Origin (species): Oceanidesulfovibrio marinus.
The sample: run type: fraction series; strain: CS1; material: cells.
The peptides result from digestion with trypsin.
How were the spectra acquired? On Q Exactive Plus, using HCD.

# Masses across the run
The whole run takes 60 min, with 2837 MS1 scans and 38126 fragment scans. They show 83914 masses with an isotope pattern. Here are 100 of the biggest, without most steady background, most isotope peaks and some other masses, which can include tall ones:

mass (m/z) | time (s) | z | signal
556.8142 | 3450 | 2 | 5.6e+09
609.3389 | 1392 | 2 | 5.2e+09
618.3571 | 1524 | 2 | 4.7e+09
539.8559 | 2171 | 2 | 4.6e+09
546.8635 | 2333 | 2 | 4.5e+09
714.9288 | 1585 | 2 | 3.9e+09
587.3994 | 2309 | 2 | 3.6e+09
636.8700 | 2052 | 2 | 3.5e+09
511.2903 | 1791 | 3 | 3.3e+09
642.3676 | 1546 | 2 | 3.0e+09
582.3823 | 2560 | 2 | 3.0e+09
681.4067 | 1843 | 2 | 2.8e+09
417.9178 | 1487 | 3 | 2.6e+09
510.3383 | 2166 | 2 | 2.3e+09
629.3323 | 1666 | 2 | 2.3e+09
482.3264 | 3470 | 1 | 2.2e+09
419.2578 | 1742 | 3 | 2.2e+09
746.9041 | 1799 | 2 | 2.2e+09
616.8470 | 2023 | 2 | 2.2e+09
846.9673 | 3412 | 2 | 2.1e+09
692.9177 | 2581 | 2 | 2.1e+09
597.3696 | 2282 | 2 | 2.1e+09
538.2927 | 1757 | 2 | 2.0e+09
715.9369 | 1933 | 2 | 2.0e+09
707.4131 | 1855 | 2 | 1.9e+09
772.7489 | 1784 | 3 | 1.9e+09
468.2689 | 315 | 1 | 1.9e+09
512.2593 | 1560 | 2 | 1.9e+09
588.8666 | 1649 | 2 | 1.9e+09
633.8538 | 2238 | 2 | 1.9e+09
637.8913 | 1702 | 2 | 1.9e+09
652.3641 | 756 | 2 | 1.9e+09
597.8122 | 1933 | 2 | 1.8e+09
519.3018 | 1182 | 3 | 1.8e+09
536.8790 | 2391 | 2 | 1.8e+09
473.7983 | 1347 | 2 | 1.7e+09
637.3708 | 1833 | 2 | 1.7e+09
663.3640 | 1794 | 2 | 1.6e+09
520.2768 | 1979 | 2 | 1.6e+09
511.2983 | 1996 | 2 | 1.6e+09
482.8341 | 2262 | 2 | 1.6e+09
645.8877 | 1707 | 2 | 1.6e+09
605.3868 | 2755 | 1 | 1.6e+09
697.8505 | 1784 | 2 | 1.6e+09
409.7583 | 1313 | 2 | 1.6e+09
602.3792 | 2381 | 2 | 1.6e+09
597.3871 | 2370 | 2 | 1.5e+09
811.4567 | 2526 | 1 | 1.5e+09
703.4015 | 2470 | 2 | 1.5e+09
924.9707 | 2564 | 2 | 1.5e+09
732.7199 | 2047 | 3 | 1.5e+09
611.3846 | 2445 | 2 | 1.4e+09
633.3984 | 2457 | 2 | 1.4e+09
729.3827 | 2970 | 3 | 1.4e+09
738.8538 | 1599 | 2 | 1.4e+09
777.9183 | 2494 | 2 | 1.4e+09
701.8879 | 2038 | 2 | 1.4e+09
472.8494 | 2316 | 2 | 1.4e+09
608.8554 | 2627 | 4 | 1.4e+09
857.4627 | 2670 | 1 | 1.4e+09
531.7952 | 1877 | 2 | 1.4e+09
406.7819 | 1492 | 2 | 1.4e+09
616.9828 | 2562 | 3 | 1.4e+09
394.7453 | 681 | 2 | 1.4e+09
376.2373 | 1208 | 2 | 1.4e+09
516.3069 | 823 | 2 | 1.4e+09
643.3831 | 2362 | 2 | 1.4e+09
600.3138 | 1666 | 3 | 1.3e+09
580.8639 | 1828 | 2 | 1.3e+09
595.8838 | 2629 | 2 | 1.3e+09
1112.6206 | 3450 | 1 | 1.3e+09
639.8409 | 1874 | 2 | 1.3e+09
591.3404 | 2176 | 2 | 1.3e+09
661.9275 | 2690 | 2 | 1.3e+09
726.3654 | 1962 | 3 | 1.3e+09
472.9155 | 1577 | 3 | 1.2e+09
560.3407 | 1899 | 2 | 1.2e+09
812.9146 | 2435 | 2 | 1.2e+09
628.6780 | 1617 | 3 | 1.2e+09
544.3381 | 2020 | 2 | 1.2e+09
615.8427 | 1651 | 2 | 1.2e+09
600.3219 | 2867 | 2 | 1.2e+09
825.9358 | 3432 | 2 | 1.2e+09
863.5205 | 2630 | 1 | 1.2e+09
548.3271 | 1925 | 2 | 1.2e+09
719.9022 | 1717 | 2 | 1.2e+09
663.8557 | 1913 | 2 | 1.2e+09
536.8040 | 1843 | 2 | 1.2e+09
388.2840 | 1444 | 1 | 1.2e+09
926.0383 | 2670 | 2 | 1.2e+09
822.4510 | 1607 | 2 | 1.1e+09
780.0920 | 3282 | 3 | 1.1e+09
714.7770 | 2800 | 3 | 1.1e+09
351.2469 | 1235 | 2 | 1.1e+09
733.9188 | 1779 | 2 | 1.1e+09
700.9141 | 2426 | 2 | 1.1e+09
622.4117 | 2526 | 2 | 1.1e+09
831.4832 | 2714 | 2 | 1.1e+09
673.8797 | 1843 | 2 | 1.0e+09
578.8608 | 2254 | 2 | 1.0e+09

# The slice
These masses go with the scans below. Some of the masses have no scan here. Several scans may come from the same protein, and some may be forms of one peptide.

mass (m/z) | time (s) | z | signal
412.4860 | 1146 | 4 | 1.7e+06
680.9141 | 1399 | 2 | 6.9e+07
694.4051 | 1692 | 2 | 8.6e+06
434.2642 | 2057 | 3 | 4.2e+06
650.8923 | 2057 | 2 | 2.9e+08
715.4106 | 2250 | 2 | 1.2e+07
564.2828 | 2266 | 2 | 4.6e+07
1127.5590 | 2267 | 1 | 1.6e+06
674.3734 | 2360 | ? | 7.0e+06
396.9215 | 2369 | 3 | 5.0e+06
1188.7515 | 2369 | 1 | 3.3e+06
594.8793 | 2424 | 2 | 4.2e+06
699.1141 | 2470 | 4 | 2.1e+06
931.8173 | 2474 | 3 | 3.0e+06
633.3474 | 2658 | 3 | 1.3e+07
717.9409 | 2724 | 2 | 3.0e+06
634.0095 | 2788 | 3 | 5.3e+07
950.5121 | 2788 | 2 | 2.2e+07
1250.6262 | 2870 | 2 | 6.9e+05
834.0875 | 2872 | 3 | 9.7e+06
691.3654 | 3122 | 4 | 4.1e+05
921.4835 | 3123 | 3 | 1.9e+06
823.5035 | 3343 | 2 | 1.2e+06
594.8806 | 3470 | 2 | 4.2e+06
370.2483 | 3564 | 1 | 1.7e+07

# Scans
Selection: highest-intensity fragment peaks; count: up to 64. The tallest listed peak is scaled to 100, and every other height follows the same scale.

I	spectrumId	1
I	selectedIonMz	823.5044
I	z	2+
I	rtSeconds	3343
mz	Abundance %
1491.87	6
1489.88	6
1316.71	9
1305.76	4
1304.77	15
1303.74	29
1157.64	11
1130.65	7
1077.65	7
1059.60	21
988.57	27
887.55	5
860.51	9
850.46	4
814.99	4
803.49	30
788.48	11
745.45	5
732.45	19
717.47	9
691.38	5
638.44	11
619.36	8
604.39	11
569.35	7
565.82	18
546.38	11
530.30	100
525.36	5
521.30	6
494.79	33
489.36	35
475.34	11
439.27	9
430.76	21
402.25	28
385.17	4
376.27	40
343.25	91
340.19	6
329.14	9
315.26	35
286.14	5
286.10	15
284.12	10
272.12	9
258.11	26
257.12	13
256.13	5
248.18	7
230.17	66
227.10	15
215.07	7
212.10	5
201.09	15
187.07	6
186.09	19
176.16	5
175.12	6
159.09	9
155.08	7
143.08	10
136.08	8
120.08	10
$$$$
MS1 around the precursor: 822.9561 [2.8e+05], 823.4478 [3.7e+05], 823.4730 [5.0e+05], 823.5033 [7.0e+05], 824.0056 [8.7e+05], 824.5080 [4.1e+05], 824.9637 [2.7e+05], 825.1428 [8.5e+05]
Sequence: [TMT6plex]-LPQ[Deamidated]FNVIDLK[TMT6plex]
Probability: 0.95
Competing matches: none in contention
Fragment assignments:
- F immonium, 120.08
- cleaved tag, 230.17
- a1, 315.26
- b1, 343.25
- y1, 376.27
- y2, 489.36
- b3, 569.35
- y3, 604.39
- y4, 717.47
- p-NH3(2+), 814.99
- y7, 1077.65
- b8, 1157.64
- y9, 1303.74

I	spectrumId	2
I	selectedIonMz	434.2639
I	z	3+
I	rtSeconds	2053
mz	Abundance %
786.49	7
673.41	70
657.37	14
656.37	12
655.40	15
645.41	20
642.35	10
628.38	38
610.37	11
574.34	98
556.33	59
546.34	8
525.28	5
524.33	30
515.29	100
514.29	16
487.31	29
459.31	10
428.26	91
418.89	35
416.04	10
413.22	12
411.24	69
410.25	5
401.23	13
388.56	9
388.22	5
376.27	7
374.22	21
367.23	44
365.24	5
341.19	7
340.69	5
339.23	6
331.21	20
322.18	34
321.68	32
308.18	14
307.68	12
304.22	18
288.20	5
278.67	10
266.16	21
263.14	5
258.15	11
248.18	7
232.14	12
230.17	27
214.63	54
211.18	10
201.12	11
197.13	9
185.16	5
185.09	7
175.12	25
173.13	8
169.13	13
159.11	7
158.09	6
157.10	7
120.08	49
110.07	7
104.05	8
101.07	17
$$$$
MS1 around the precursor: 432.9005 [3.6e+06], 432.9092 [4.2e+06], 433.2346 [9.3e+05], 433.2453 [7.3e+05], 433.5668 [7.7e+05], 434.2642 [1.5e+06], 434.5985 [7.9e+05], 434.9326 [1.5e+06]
Sequence: [TMT6plex]-GSISVLSPVGR
Probability: 0.99
Competing matches: none in contention
Fragment assignments:
- internal VG, 157.10
- y1-NH3, 158.09
- internal PV-CO, 169.13
- internal SI-CO, 173.13
- y1, 175.12
- internal SP, 185.09
- internal PV, 197.13
- internal SI, 201.12
- y4(2+), 214.63
- cleaved tag, 230.17
- y2, 232.14
- y5(2+), 258.15
- y3, 331.21
- b2, 374.22
- y4-H2O, 410.25
- y4, 428.26
- a3, 459.31
- b3, 487.31
- y5, 515.29
- a4, 546.34
- b4-H2O, 556.33
- b4, 574.34
- y6-H2O, 610.37
- y6, 628.38
- a5, 645.41
- b5-H2O, 655.40
- b5, 673.41
- b6, 786.49

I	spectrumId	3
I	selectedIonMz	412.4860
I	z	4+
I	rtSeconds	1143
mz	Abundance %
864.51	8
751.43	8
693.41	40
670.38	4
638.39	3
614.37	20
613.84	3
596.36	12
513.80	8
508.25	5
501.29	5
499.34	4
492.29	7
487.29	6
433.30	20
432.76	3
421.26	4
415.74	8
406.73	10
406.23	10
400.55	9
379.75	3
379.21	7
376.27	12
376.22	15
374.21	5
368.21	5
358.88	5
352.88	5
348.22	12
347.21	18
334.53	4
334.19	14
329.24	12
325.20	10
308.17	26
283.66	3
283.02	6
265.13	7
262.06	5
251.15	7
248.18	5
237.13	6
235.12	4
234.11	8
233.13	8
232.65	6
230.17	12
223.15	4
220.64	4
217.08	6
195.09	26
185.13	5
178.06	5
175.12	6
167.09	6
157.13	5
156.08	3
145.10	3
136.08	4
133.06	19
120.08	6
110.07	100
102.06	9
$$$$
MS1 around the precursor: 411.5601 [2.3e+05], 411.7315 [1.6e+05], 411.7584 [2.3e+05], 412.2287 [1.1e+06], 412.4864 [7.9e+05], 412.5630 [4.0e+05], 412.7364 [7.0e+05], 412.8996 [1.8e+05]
Sequence: LGHIAEPVHPYGK[TMT6plex]
Probability: 0.99
Competing matches: none in contention
Fragment assignments:
- E immonium, 102.06
- H immonium, 110.07
- Y immonium, 136.08
- internal IA-CO, 157.13
- internal GH-CO, 167.09
- internal IA, 185.13
- internal GH, 195.09
- internal HI-CO, 223.15
- cleaved tag, 230.17
- internal HP, 235.12
- internal VH, 237.13
- internal HI, 251.15
- b3, 308.17
- internal PVH, 334.19
- y4(2+), 347.21
- y1, 376.27
- internal GHIA, 379.21
- y5(2+), 415.74
- b4, 421.26
- y2, 433.30
- b5, 492.29
- y7(2+), 513.80
- y3, 596.36
- y9(2+), 613.84
- y10(2+), 670.38
- y4, 693.41

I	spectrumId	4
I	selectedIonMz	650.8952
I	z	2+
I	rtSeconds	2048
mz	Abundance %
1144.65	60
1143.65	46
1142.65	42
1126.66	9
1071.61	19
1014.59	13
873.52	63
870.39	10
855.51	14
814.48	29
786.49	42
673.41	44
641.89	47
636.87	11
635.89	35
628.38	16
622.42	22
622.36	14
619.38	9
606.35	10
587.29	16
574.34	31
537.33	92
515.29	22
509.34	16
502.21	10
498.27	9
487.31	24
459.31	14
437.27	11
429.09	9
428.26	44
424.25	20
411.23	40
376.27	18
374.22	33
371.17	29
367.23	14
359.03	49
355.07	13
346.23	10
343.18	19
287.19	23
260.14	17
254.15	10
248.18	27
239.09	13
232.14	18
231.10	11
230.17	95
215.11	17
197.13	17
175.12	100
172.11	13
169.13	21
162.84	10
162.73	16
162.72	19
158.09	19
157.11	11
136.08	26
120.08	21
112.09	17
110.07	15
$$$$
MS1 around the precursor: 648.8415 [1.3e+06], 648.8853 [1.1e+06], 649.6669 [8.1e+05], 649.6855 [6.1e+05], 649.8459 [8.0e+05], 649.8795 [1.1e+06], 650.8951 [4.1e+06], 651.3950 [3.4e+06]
The same neutral mass as scan 2, in a different charge state and at about the same time. The peaks in common include scan 2's b4, b5, b6, y1, y2, y4, y5 and y6.
Sequence: [TMT6plex]-GSISVLSPVGR
Probability: 0.99
Competing matches: none in contention
Fragment assignments:
- R-NH3 immonium, 112.09
- y1-H2O, 157.11
- y1-NH3, 158.09
- internal PV-CO, 169.13
- y1, 175.12
- internal PV, 197.13
- y2-NH3, 215.11
- cleaved tag, 230.17
- y2, 232.14
- internal PVG, 254.15
- b1, 287.19
- a2, 346.23
- b2, 374.22
- y4-NH3, 411.23
- y4, 428.26
- a3, 459.31
- b3, 487.31
- y5-NH3, 498.27
- y5, 515.29
- b4, 574.34
- y6, 628.38
- p-H2O(2+), 641.89
- b5, 673.41
- b6, 786.49
- y8, 814.48
- b7-H2O, 855.51
- b7, 873.52
- y10, 1014.59
- b10, 1126.66

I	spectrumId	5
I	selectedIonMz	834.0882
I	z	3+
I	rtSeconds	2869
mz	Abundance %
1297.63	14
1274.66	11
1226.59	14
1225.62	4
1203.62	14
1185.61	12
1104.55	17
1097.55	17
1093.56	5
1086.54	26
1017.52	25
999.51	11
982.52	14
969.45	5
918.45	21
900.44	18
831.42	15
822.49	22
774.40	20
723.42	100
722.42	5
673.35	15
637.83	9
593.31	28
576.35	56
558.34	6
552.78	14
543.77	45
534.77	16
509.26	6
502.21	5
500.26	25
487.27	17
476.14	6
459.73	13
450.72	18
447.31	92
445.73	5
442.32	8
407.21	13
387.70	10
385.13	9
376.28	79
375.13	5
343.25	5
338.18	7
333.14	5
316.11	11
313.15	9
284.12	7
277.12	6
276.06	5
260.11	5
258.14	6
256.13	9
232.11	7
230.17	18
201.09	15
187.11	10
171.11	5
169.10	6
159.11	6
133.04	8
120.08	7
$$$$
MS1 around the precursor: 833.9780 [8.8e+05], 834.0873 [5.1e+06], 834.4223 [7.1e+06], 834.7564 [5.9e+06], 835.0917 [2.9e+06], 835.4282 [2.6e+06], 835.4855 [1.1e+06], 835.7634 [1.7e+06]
Sequence: [TMT6plex]-AADWTGSVSVAEDC[Carbamidomethyl]VFEAK[TMT6plex]
Probability: 0.99
Competing matches: none in contention
Fragment assignments:
- F immonium, 120.08
- C(cam) immonium, 133.04
- internal SV-CO, 159.11
- internal SV-H2O, 169.10
- internal VA, 171.11
- internal SV, 187.11
- internal AE, 201.09
- cleaved tag, 230.17
- internal C[Carbamidomethyl]V-CO, 232.11
- internal SVA, 258.14
- internal C[Carbamidomethyl]V, 260.11
- internal DC[Carbamidomethyl], 276.06
- internal FE, 277.12
- internal AED, 316.11
- internal DC[Carbamidomethyl]V, 375.13
- y1, 376.28
- y2, 447.31
- internal AEDC[Carbamidomethyl], 476.14
- b3, 487.27
- y3-H2O, 558.34
- y3, 576.35
- b4, 673.35
- y4, 723.42
- b5, 774.40
- y5, 822.49
- b6, 831.42
- b7-H2O, 900.44
- b7, 918.45
- y6, 982.52
- b8-H2O, 999.51
- b8, 1017.52
- b9-H2O, 1086.54
- y7, 1097.55
- b9, 1104.55
- b10-H2O, 1185.61
- b10, 1203.62
- y8, 1226.59
- b11, 1274.66
- y9, 1297.63

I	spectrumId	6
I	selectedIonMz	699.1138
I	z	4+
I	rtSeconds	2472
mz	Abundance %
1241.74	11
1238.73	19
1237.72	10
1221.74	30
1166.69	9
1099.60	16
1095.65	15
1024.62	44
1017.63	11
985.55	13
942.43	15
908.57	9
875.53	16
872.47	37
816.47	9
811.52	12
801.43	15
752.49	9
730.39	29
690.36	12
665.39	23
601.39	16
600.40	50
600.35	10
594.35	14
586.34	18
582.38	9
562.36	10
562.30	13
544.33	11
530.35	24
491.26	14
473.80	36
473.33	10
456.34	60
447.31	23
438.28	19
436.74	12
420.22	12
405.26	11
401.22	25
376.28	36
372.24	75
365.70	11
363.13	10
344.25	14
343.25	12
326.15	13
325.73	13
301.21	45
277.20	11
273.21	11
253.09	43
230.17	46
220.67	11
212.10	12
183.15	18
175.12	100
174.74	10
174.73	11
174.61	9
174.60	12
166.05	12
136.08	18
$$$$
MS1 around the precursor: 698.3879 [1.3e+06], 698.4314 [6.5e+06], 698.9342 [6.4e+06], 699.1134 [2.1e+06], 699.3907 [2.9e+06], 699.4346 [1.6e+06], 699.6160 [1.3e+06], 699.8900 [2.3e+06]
Sequence: [TMT6plex]-GSGIADAALNPNNYPSM[Oxidation]PLAM[Oxidation]AK[TMT6plex]
Probability: 0.99
Competing matches: none in contention
Fragment assignments:
- Y immonium, 136.08
- cleaved tag, 230.17
- y1, 376.28
- y2, 447.31
- y3-CH4SO, 530.35
- b4, 544.33
- y3, 594.35
- y4-CH4SO, 601.39
- y4, 665.39
- b6, 730.39
- b7, 801.43
- y6-CH4SO, 811.52
- b8, 872.47
- y6, 875.53
- b9, 985.55
- b10, 1099.60
Further peaks fit a co-eluting peptide: [TMT6plex]-AAPIGIGVVVDR, charge 2, m/z 698.43; its peaks: y1 175.12, b2 372.24, b4 582.38, b6 752.49, b8 908.57, y10 1024.62, y11 1095.65, b11 1221.74

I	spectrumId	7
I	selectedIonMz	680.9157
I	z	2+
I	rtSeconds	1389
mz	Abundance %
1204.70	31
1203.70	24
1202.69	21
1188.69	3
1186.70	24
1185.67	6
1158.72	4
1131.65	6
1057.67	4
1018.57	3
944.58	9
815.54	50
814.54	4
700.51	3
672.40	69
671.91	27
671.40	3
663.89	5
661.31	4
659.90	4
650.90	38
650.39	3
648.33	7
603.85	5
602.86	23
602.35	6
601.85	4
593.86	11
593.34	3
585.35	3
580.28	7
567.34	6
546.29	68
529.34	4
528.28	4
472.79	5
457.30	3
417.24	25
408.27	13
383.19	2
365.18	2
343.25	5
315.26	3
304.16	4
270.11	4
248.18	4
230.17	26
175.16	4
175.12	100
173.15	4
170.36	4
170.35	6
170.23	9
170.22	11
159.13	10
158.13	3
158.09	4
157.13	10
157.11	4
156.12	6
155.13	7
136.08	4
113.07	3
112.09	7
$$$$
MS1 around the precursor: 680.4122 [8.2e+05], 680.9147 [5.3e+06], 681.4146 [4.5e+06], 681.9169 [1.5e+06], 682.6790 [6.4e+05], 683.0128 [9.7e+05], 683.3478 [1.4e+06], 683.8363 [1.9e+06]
Sequence: [TMT6plex]-LK[TMT6plex]DELER
Probability: 0.99
Competing matches: none in contention
Fragment assignments:
- R-NH3 immonium, 112.09
- y1-H2O, 157.11
- y1-NH3, 158.09
- y1, 175.12
- cleaved tag, 230.17
- y2, 304.16
- a1, 315.26
- b1, 343.25
- y3, 417.24
- b4(2+), 472.79
- y4-H2O, 528.28
- b5(2+), 529.34
- y4, 546.29
- b6(2+), 593.86
- y5, 661.31
- p-H2O(2+), 671.91
- p-NH3(2+), 672.40
- b2, 700.51
- b3, 815.54
- b4, 944.58
- y6, 1018.57
- b5, 1057.67
- a6, 1158.72
- b6, 1186.70

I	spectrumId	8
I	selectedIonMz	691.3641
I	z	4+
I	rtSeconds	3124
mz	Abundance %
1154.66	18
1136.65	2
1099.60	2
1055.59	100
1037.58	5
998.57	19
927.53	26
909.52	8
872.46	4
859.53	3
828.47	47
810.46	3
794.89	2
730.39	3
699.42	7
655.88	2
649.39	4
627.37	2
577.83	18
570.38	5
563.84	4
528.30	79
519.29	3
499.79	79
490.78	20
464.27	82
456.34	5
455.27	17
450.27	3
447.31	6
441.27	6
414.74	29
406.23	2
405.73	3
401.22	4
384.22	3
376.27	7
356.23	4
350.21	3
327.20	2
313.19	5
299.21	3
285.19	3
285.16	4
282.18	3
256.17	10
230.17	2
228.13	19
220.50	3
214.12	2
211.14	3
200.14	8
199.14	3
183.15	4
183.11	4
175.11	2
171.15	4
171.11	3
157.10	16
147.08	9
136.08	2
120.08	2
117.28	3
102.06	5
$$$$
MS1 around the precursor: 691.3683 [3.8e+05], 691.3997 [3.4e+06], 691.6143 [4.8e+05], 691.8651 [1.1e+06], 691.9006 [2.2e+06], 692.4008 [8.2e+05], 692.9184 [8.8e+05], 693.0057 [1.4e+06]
Sequence: [TMT6plex]-GSGIADAALNPNN[Deamidated]YPSMPLAMAK[TMT6plex]
Probability: 0.25
Competing matches: [TMT6plex]-GSGIADAALNPN[Deamidated]NYPSMPLAMAK[TMT6plex], 0.25
Fragment assignments, taking the likeliest candidate:
- Y immonium, 136.08
- cleaved tag, 230.17
- y1, 376.27
- y2, 447.31
- y4, 649.39
- b6, 730.39
- y6, 859.53
- b8, 872.46
- b10, 1099.60

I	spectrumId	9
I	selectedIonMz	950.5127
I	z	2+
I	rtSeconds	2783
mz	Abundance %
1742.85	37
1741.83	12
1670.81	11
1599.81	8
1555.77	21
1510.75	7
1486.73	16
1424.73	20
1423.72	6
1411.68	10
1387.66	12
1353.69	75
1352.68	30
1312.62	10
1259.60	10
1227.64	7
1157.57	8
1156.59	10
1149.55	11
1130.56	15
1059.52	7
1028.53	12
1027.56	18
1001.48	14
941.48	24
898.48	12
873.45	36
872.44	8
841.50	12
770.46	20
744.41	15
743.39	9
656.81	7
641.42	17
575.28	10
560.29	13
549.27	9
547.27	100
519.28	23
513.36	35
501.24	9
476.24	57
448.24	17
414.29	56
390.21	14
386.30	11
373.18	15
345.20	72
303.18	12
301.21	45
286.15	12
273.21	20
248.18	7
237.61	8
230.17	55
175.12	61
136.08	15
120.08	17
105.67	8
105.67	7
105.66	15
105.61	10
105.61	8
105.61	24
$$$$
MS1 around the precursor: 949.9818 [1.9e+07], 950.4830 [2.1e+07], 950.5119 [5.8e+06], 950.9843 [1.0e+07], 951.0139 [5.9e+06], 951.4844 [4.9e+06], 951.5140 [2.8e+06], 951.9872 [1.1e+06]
Sequence: [TMT6plex]-AIVQEAADEAIAWQR
Probability: 0.99
Competing matches: none in contention
Fragment assignments:
- y1, 175.12
- cleaved tag, 230.17
- a1, 273.21
- y2-NH3, 286.15
- b1, 301.21
- y2, 303.18
- a2, 386.30
- b2, 414.29
- b3, 513.36
- y4, 560.29
- b4, 641.42
- y6, 744.41
- b5, 770.46
- b6, 841.50
- y7, 873.45
- b8, 1027.56
- y9, 1059.52
- y10, 1130.56
- b10, 1227.64
- y11, 1259.60
- y12, 1387.66
- y13, 1486.73
- y14, 1599.81

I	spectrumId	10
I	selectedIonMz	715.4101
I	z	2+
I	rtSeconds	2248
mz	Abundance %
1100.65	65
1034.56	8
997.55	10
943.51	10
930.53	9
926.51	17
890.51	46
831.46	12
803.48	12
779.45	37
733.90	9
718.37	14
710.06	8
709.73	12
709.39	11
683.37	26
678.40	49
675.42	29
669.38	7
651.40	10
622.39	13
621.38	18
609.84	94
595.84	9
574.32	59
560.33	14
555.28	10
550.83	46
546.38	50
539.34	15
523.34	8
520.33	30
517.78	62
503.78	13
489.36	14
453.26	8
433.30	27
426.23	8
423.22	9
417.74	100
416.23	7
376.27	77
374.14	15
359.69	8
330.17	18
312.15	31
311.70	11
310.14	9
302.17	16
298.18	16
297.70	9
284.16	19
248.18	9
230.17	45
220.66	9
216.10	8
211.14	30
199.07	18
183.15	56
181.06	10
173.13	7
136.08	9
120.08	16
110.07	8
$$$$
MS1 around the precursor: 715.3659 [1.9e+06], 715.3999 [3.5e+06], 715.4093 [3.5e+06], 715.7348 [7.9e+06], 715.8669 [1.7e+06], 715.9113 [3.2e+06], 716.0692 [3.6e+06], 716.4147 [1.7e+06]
Sequence: [Acetyl]-SSIPISQEGLK[TMT6plex]
Probability: 0.99
Competing matches: none in contention
Fragment assignments:
- b2-H2O, 199.07
- cleaved tag, 230.17
- internal SIP, 298.18
- a3, 302.17
- b3-H2O, 312.15
- b3, 330.17
- y1, 376.27
- internal PISQ, 426.23
- y2, 489.36
- y3, 546.38
- y8(2+), 550.83
- internal PISQE, 555.28
- y4, 675.42
- y5, 803.48
- y6, 890.51
- y8, 1100.65

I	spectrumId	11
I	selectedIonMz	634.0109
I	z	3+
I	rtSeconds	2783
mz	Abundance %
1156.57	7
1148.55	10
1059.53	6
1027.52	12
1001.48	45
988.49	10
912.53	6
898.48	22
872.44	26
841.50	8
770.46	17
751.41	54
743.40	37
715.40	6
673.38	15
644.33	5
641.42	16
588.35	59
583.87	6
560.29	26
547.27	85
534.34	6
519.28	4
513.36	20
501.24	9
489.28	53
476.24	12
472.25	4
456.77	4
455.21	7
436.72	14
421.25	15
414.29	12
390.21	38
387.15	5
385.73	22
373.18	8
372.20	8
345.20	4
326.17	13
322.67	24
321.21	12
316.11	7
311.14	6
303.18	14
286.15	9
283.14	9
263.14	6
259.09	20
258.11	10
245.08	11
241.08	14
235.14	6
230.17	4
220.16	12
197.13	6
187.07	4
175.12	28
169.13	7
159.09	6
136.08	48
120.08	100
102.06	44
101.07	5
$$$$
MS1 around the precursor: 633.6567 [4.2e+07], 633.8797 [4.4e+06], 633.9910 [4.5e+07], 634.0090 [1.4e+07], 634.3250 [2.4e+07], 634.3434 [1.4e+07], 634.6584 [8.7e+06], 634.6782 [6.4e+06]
Same neutral mass as scan 9, in a different charge state and at about the same time. The peaks in common include scan 9's b3, b4, b5, b6, y1, y2, y4 and y9.
Sequence: [TMT6plex]-AIVQEAADEAIAWQR
Probability: 0.99
Competing matches: none in contention
Fragment assignments:
- Q immonium, 101.07
- E immonium, 102.06
- W immonium, 159.09
- y1, 175.12
- cleaved tag, 230.17
- y2-NH3, 286.15
- y2, 303.18
- b2, 414.29
- b3, 513.36
- y4, 560.29
- b4, 641.42
- y5, 673.38
- b5, 770.46
- b6, 841.50
- b7, 912.53
- y8, 988.49
- y9, 1059.53

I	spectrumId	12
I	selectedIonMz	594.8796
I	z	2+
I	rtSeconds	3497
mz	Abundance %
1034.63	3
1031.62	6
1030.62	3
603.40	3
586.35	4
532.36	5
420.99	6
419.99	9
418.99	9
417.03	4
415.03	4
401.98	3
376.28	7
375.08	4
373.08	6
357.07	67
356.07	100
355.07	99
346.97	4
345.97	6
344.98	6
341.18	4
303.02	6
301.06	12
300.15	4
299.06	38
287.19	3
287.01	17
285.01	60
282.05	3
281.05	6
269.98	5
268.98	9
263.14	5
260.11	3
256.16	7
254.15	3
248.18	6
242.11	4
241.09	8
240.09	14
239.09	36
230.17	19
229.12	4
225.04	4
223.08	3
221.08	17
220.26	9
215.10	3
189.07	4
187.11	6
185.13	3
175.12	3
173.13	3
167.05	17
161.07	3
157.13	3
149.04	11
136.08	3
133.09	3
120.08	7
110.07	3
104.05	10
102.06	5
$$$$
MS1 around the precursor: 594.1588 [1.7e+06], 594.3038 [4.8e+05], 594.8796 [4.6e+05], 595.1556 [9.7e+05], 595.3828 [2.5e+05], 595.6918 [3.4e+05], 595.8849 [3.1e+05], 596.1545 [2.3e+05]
Sequence: [TMT6plex]-GWLAGVK[TMT6plex]
Probability: 0.90
Competing matches: none in contention
Fragment assignments:
- cleaved tag, 230.17
- b1, 287.19
- y1, 376.28
- y3, 532.36
- b3, 586.35
- y4, 603.40

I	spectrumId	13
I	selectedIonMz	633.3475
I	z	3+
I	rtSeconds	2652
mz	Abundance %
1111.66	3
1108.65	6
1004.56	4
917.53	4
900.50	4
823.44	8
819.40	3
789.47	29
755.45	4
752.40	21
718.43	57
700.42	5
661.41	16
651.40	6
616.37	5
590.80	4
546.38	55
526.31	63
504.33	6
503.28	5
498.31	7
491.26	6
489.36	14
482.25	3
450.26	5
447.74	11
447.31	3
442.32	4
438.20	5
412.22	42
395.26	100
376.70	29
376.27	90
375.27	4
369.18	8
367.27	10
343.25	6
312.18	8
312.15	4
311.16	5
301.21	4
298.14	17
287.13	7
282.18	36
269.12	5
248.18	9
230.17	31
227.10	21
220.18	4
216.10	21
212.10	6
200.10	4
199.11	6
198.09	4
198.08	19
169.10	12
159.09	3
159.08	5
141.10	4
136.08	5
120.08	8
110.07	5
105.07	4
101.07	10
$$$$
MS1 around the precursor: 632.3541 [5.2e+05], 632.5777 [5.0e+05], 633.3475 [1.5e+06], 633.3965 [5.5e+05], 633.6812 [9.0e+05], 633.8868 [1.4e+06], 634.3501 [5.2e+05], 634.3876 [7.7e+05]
Sequence: unassigned

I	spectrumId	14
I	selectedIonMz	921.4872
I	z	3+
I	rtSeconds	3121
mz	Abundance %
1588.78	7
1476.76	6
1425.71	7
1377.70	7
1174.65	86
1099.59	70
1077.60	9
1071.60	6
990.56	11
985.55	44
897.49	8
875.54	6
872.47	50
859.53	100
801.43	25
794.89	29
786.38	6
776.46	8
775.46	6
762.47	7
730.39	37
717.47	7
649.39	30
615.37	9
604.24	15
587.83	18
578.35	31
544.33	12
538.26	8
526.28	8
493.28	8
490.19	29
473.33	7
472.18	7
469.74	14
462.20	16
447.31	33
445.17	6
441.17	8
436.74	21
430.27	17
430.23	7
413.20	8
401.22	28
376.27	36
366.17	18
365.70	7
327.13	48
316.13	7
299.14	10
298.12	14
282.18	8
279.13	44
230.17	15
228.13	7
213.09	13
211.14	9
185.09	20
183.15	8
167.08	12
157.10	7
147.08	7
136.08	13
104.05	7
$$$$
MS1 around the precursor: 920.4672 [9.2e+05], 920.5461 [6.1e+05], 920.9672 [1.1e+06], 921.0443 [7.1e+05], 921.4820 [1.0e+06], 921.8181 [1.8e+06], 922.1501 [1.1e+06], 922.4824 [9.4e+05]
Sequence: [TMT6plex]-GSGIADAALNPN[Deamidated]NYPSMPLAMAK[TMT6plex]
Probability: 0.40
Competing matches: [TMT6plex]-GSGIADAALNPNN[Deamidated]YPSMPLAMAK[TMT6plex], 0.35; [TMT6plex]-GSGIADAALNPNNYPSMPLAMAK[TMT6plex] selected as M+1, 0.10
Fragment assignments, taking the likeliest candidate:
- M immonium, 104.05
- Y immonium, 136.08
- internal PS-CO, 157.10
- internal PS-H2O, 167.08
- internal PL-CO, 183.15
- internal PS, 185.09
- internal PL, 211.14
- internal PN[Deamidated], 213.09
- internal LN, 228.13
- cleaved tag, 230.17
- internal PLA, 282.18
- internal PSM-H2O, 298.12
- internal PSM, 316.13
- internal NPN[Deamidated], 327.13
- y1, 376.27
- y6(2+), 430.27
- internal NPN[Deamidated]N, 441.17
- y2, 447.31
- internal NYPS, 462.20
- internal PN[Deamidated]NY, 490.19
- b4, 544.33
- y3, 578.35
- y9(2+), 587.83
- b5, 615.37
- y4, 649.39
- b6, 730.39
- y5, 762.47
- b7, 801.43
- y6, 859.53
- b8, 872.47
- b9, 985.55
- y7, 990.56
- a10, 1071.60
- y8, 1077.60
- b10, 1099.59
- y9, 1174.65
- b13, 1425.71
- b14, 1588.78

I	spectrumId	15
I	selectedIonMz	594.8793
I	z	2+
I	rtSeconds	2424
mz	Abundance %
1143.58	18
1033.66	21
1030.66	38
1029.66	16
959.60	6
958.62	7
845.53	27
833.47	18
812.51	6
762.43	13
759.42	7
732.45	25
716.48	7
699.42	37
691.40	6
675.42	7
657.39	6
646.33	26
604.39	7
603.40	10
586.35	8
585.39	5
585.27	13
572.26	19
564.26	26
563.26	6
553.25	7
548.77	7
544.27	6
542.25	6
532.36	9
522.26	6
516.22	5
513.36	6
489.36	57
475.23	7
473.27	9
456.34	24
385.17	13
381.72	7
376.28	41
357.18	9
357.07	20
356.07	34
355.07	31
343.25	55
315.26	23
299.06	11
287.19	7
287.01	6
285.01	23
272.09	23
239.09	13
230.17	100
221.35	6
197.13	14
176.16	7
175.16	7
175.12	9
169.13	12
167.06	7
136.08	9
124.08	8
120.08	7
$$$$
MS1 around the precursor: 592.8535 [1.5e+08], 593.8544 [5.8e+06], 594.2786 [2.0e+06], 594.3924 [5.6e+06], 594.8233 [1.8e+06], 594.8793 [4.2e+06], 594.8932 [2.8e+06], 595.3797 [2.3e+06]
The same precursor as scan 12, but 18 min earlier. The peaks in common include scan 12's b1, b3, y1, y3 and y4.
Sequence: [TMT6plex]-GWLAGVK[TMT6plex]
Probability: 0.90
Competing matches: none in contention
Fragment assignments:
- cleaved tag, 230.17
- b1, 287.19
- y1, 376.28
- b2, 473.27
- y3, 532.36
- y4-H2O, 585.39
- b3, 586.35
- y4, 603.40
- b4, 657.39
- y5, 716.48

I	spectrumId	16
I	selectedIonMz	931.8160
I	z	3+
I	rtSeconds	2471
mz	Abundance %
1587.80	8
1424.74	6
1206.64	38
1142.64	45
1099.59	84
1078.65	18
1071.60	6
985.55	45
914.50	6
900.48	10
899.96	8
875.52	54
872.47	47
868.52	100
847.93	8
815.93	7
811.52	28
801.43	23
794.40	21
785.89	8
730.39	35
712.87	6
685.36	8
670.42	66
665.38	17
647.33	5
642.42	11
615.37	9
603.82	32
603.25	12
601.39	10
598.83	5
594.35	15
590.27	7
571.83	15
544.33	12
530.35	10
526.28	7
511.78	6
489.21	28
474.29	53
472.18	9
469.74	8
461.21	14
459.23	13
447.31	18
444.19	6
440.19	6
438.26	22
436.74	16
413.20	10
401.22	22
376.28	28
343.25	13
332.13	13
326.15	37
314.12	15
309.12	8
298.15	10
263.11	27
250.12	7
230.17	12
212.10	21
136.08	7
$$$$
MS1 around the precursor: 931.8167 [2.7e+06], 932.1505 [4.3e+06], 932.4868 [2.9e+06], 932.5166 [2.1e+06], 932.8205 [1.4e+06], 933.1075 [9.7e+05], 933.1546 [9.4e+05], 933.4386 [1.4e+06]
Same neutral mass as scan 6, in a different charge state and at about the same time. Recurring here: scan 6's b8, b9, b10, y1, y2, y3, y4 and y6.
Sequence: [TMT6plex]-GSGIADAALNPNNYPSM[Oxidation]PLAM[Oxidation]AK[TMT6plex]
Probability: 0.99
Competing matches: none in contention
Fragment assignments:
- Y immonium, 136.08
- internal NP, 212.10
- cleaved tag, 230.17
- internal PSM[Oxidation]-H2O, 314.12
- internal NPN, 326.15
- internal PSM[Oxidation], 332.13
- y1, 376.28
- y6(2+), 438.26
- internal NPNN, 440.19
- y2, 447.31
- internal PNNY, 489.21
- y7(2+), 511.78
- y3-CH4SO, 530.35
- b4, 544.33
- y9-CH4SO(2+), 571.83
- y3, 594.35
- y4-CH4SO, 601.39
- y9(2+), 603.82
- b5, 615.37
- y4, 665.38
- y10(2+), 685.36
- b6, 730.39
- b7, 801.43
- y6-CH4SO, 811.52
- y13-CH4SO(2+), 815.93
- y13(2+), 847.93
- b8, 872.47
- y6, 875.52
- b9, 985.55
- a10, 1071.60
- b10, 1099.59
- y9-CH4SO, 1142.64
- y9, 1206.64
- b13, 1424.74
- b14, 1587.80

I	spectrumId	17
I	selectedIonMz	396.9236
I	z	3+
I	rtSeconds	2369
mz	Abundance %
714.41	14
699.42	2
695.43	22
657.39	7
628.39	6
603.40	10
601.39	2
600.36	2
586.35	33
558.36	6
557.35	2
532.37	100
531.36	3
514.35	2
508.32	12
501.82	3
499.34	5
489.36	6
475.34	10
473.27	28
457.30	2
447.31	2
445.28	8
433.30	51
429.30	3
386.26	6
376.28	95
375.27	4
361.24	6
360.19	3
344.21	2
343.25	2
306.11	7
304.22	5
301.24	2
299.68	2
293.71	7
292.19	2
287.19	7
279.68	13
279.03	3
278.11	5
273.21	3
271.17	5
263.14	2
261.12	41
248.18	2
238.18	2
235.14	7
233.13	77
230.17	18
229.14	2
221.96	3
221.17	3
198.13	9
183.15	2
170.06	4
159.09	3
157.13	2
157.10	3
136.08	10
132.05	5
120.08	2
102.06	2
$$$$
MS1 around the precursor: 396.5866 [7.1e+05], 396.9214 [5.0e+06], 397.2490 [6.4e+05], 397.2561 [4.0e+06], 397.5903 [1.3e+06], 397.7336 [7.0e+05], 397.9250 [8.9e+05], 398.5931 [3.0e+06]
The same neutral mass as scan 12, at another charge, but 19 min earlier. The peaks in common include that scan's b1, b3, y1, y3 and y4.
Sequence: [TMT6plex]-GWLAGVK[TMT6plex]
Probability: 0.99
Competing matches: none in contention
Fragment assignments:
- internal GV, 157.10
- W immonium, 159.09
- cleaved tag, 230.17
- y2(2+), 238.18
- b1, 287.19
- y1, 376.28
- a2, 445.28
- b2, 473.27
- y2, 475.34
- y3-H2O, 514.35
- y3, 532.37
- a3, 558.36
- b3, 586.35
- y4, 603.40
- b4, 657.39
- b5, 714.41

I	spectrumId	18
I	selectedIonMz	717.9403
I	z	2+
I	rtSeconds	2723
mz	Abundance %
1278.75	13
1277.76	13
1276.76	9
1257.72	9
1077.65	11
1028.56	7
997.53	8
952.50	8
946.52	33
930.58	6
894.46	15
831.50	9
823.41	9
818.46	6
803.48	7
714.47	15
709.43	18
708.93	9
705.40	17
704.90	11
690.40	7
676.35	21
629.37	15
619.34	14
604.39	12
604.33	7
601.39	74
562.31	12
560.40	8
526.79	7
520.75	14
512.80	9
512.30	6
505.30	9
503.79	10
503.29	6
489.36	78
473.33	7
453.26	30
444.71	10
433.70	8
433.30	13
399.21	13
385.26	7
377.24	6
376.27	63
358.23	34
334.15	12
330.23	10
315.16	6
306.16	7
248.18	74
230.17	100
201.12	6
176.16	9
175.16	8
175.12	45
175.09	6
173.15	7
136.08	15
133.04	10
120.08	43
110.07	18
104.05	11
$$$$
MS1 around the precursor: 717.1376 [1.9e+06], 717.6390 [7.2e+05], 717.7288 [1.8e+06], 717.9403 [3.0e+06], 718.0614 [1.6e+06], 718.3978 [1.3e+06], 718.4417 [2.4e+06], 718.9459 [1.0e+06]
Against scan 1, this peptide measures about 211.13 Da lighter. Recurring here: that scan's y1, y2, y3 and y7. Moved by the same mass: that scan's b3 to 358.23 (b1 here), b8 to 946.52 (b6 here).
Sequence: [TMT6plex]-QFNVIDLK[TMT6plex]
Probability: 0.98
Competing matches: none in contention
Fragment assignments:
- F immonium, 120.08
- cleaved tag, 230.17
- a1, 330.23
- b1, 358.23
- y1, 376.27
- y2, 489.36
- b2, 505.30
- y3, 604.39
- b3, 619.34
- p-H2O(2+), 708.93
- p-NH3(2+), 709.43
- b5, 831.50
- y6, 930.58
- b6, 946.52
- y7, 1077.65

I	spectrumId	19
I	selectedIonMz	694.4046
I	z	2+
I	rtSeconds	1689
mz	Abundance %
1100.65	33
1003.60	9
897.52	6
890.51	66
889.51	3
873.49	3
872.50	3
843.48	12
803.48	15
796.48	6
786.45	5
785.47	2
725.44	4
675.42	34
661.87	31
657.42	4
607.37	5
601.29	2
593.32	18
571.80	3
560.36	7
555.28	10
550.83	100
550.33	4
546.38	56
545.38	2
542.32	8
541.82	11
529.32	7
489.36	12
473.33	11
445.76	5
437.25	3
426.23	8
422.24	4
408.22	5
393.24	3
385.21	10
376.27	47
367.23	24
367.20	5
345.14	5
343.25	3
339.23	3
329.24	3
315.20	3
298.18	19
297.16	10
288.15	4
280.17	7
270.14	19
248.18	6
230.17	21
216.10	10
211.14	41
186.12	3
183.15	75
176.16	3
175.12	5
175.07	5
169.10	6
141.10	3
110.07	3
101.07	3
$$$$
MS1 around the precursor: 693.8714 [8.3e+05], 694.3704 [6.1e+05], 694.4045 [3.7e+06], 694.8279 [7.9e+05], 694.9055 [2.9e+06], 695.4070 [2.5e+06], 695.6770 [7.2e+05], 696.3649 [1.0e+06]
Against scan 10, this peptide measures about 42.01 Da lighter. The peaks in common include that scan's y1, y2, y3, y4, y5, y6, y8 and y8(2+). Moved by the same mass: scan 10's b3 to 288.15.
Sequence: SSIPISQEGLK[TMT6plex]
Probability: 0.99
Competing matches: none in contention
Fragment assignments:
- Q immonium, 101.07
- b2, 175.07
- internal IP-CO, 183.15
- internal IP, 211.14
- internal SQ, 216.10
- cleaved tag, 230.17
- b3-H2O, 270.14
- internal SIP-H2O, 280.17
- b3, 288.15
- internal SIP, 298.18
- internal SQE, 345.14
- b4-H2O, 367.20
- y1, 376.27
- b4, 385.21
- y5-H2O(2+), 393.24
- internal PISQ, 426.23
- y6-NH3(2+), 437.25
- y6(2+), 445.76
- y2, 489.36
- y8-H2O(2+), 541.82
- y8-NH3(2+), 542.32
- y3, 546.38
- y8(2+), 550.83
- internal PISQE, 555.28
- y9(2+), 607.37
- y4-H2O, 657.42
- y4, 675.42
- y5-H2O, 785.47
- y5-NH3, 786.45
- y5, 803.48
- y6-H2O, 872.50
- y6-NH3, 873.49
- y6, 890.51
- y7, 1003.60
- y8, 1100.65

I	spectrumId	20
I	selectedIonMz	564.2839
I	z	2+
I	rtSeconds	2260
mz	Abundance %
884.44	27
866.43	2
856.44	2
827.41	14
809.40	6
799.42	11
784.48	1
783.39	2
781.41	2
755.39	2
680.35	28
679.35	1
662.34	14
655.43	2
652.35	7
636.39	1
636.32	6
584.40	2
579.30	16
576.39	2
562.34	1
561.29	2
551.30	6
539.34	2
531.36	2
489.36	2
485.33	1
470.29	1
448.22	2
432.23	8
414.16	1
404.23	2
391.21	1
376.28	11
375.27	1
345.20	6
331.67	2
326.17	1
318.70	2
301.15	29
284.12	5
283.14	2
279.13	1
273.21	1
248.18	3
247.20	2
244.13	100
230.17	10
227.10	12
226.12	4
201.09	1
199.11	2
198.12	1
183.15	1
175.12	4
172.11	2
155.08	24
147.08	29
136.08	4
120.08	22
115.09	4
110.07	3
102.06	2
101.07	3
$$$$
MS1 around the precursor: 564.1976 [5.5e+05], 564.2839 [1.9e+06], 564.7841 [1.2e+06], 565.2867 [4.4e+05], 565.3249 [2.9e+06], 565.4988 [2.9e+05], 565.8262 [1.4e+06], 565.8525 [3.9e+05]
Sequence: [TMT6plex]-DSFTFGPQ
Probability: 0.99
Competing matches: none in contention
Fragment assignments:
- Q immonium, 101.07
- F immonium, 120.08
- y1, 147.08
- internal GP, 155.08
- y2-H2O, 226.12
- y2-NH3, 227.10
- cleaved tag, 230.17
- y2, 244.13
- y3-H2O, 283.14
- y3-NH3, 284.12
- y3, 301.15
- b1, 345.20
- a2, 404.23
- b2, 432.23
- y4, 448.22
- a3, 551.30
- b3-H2O, 561.29
- b3, 579.30
- a4, 652.35
- b4-H2O, 662.34
- b4, 680.35
- a5, 799.42
- b5-H2O, 809.40
- b5, 827.41
- a6, 856.44
- b6-H2O, 866.43
- b6, 884.44

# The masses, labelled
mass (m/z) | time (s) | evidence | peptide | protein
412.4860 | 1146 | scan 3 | LGHIAEPVHPYGK[TMT6plex] | DctP family TRAP transporter solute-binding subunit (A0ABX6NGM1)
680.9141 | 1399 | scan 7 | [TMT6plex]-LK[TMT6plex]DELER | greA
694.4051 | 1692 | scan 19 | SSIPISQEGLK[TMT6plex] | greA
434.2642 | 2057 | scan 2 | [TMT6plex]-GSISVLSPVGR | greA
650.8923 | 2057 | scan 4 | [TMT6plex]-GSISVLSPVGR | greA
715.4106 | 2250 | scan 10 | [Acetyl]-SSIPISQEGLK[TMT6plex] | greA
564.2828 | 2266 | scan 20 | [TMT6plex]-DSFTFGPQ | L-lactate permease (A0A6P1ZGV4)
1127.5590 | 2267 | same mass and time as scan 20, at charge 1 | [TMT6plex]-DSFTFGPQ | L-lactate permease (A0A6P1ZGV4)
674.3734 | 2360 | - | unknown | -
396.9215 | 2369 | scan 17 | [TMT6plex]-GWLAGVK[TMT6plex] | L-lactate permease (A0A6P1ZGV4)
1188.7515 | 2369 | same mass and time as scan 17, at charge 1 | [TMT6plex]-GWLAGVK[TMT6plex] | L-lactate permease (A0A6P1ZGV4)
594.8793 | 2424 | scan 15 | [TMT6plex]-GWLAGVK[TMT6plex] | L-lactate permease (A0A6P1ZGV4)
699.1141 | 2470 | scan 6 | [TMT6plex]-GSGIADAALNPNNYPSM[Oxidation]PLAM[Oxidation]AK[TMT6plex] | L-lactate permease (A0A6P1ZGV4)
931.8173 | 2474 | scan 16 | [TMT6plex]-GSGIADAALNPNNYPSM[Oxidation]PLAM[Oxidation]AK[TMT6plex] | L-lactate permease (A0A6P1ZGV4)
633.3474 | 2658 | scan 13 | unknown | -
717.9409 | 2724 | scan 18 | [TMT6plex]-QFNVIDLK[TMT6plex] | greA
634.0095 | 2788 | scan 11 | [TMT6plex]-AIVQEAADEAIAWQR | DctP family TRAP transporter solute-binding subunit (A0ABX6NGM1)
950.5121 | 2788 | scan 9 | [TMT6plex]-AIVQEAADEAIAWQR | DctP family TRAP transporter solute-binding subunit (A0ABX6NGM1)
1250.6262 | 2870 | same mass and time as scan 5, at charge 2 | [TMT6plex]-AADWTGSVSVAEDC[Carbamidomethyl]VFEAK[TMT6plex] | L-lactate permease (A0A6P1ZGV4)
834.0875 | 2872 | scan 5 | [TMT6plex]-AADWTGSVSVAEDC[Carbamidomethyl]VFEAK[TMT6plex] | L-lactate permease (A0A6P1ZGV4)
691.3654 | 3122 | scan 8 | [TMT6plex]-GSGIADAALNPNN[Deamidated]YPSMPLAMAK[TMT6plex] (only a guess) | L-lactate permease (A0A6P1ZGV4), if the peptide is right
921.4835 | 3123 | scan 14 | [TMT6plex]-GSGIADAALNPN[Deamidated]NYPSMPLAMAK[TMT6plex] (modification uncertain) | L-lactate permease (A0A6P1ZGV4)
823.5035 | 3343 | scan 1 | [TMT6plex]-LPQ[Deamidated]FNVIDLK[TMT6plex] | greA
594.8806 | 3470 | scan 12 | [TMT6plex]-GWLAGVK[TMT6plex] | L-lactate permease (A0A6P1ZGV4)
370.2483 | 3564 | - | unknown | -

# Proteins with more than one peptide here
- Scans 1, 2, 4, 7, 10, 18 and 19: 5 peptides of Transcription elongation factor GreA (greA, A0A6P1ZF52). These scans cover residues 2-12, 14-20, 68-77 and 116-126 of its 161 residues.
- Scans 3, 9 and 11: 2 peptides of DctP family TRAP transporter solute-binding subunit (E8L03_07295, A0ABX6NGM1). These scans cover residues 29-41 and 252-266 of its 324 residues.
- Scans 5, 6, 12, 14, 15, 16, 17 and 20: 4 peptides of L-lactate permease (DQK91_10485, A0A6P1ZGV4). These scans cover residues 290-297, 301-319, 348-354 and 429-451 of its 570 residues. Scan 8 may belong here too.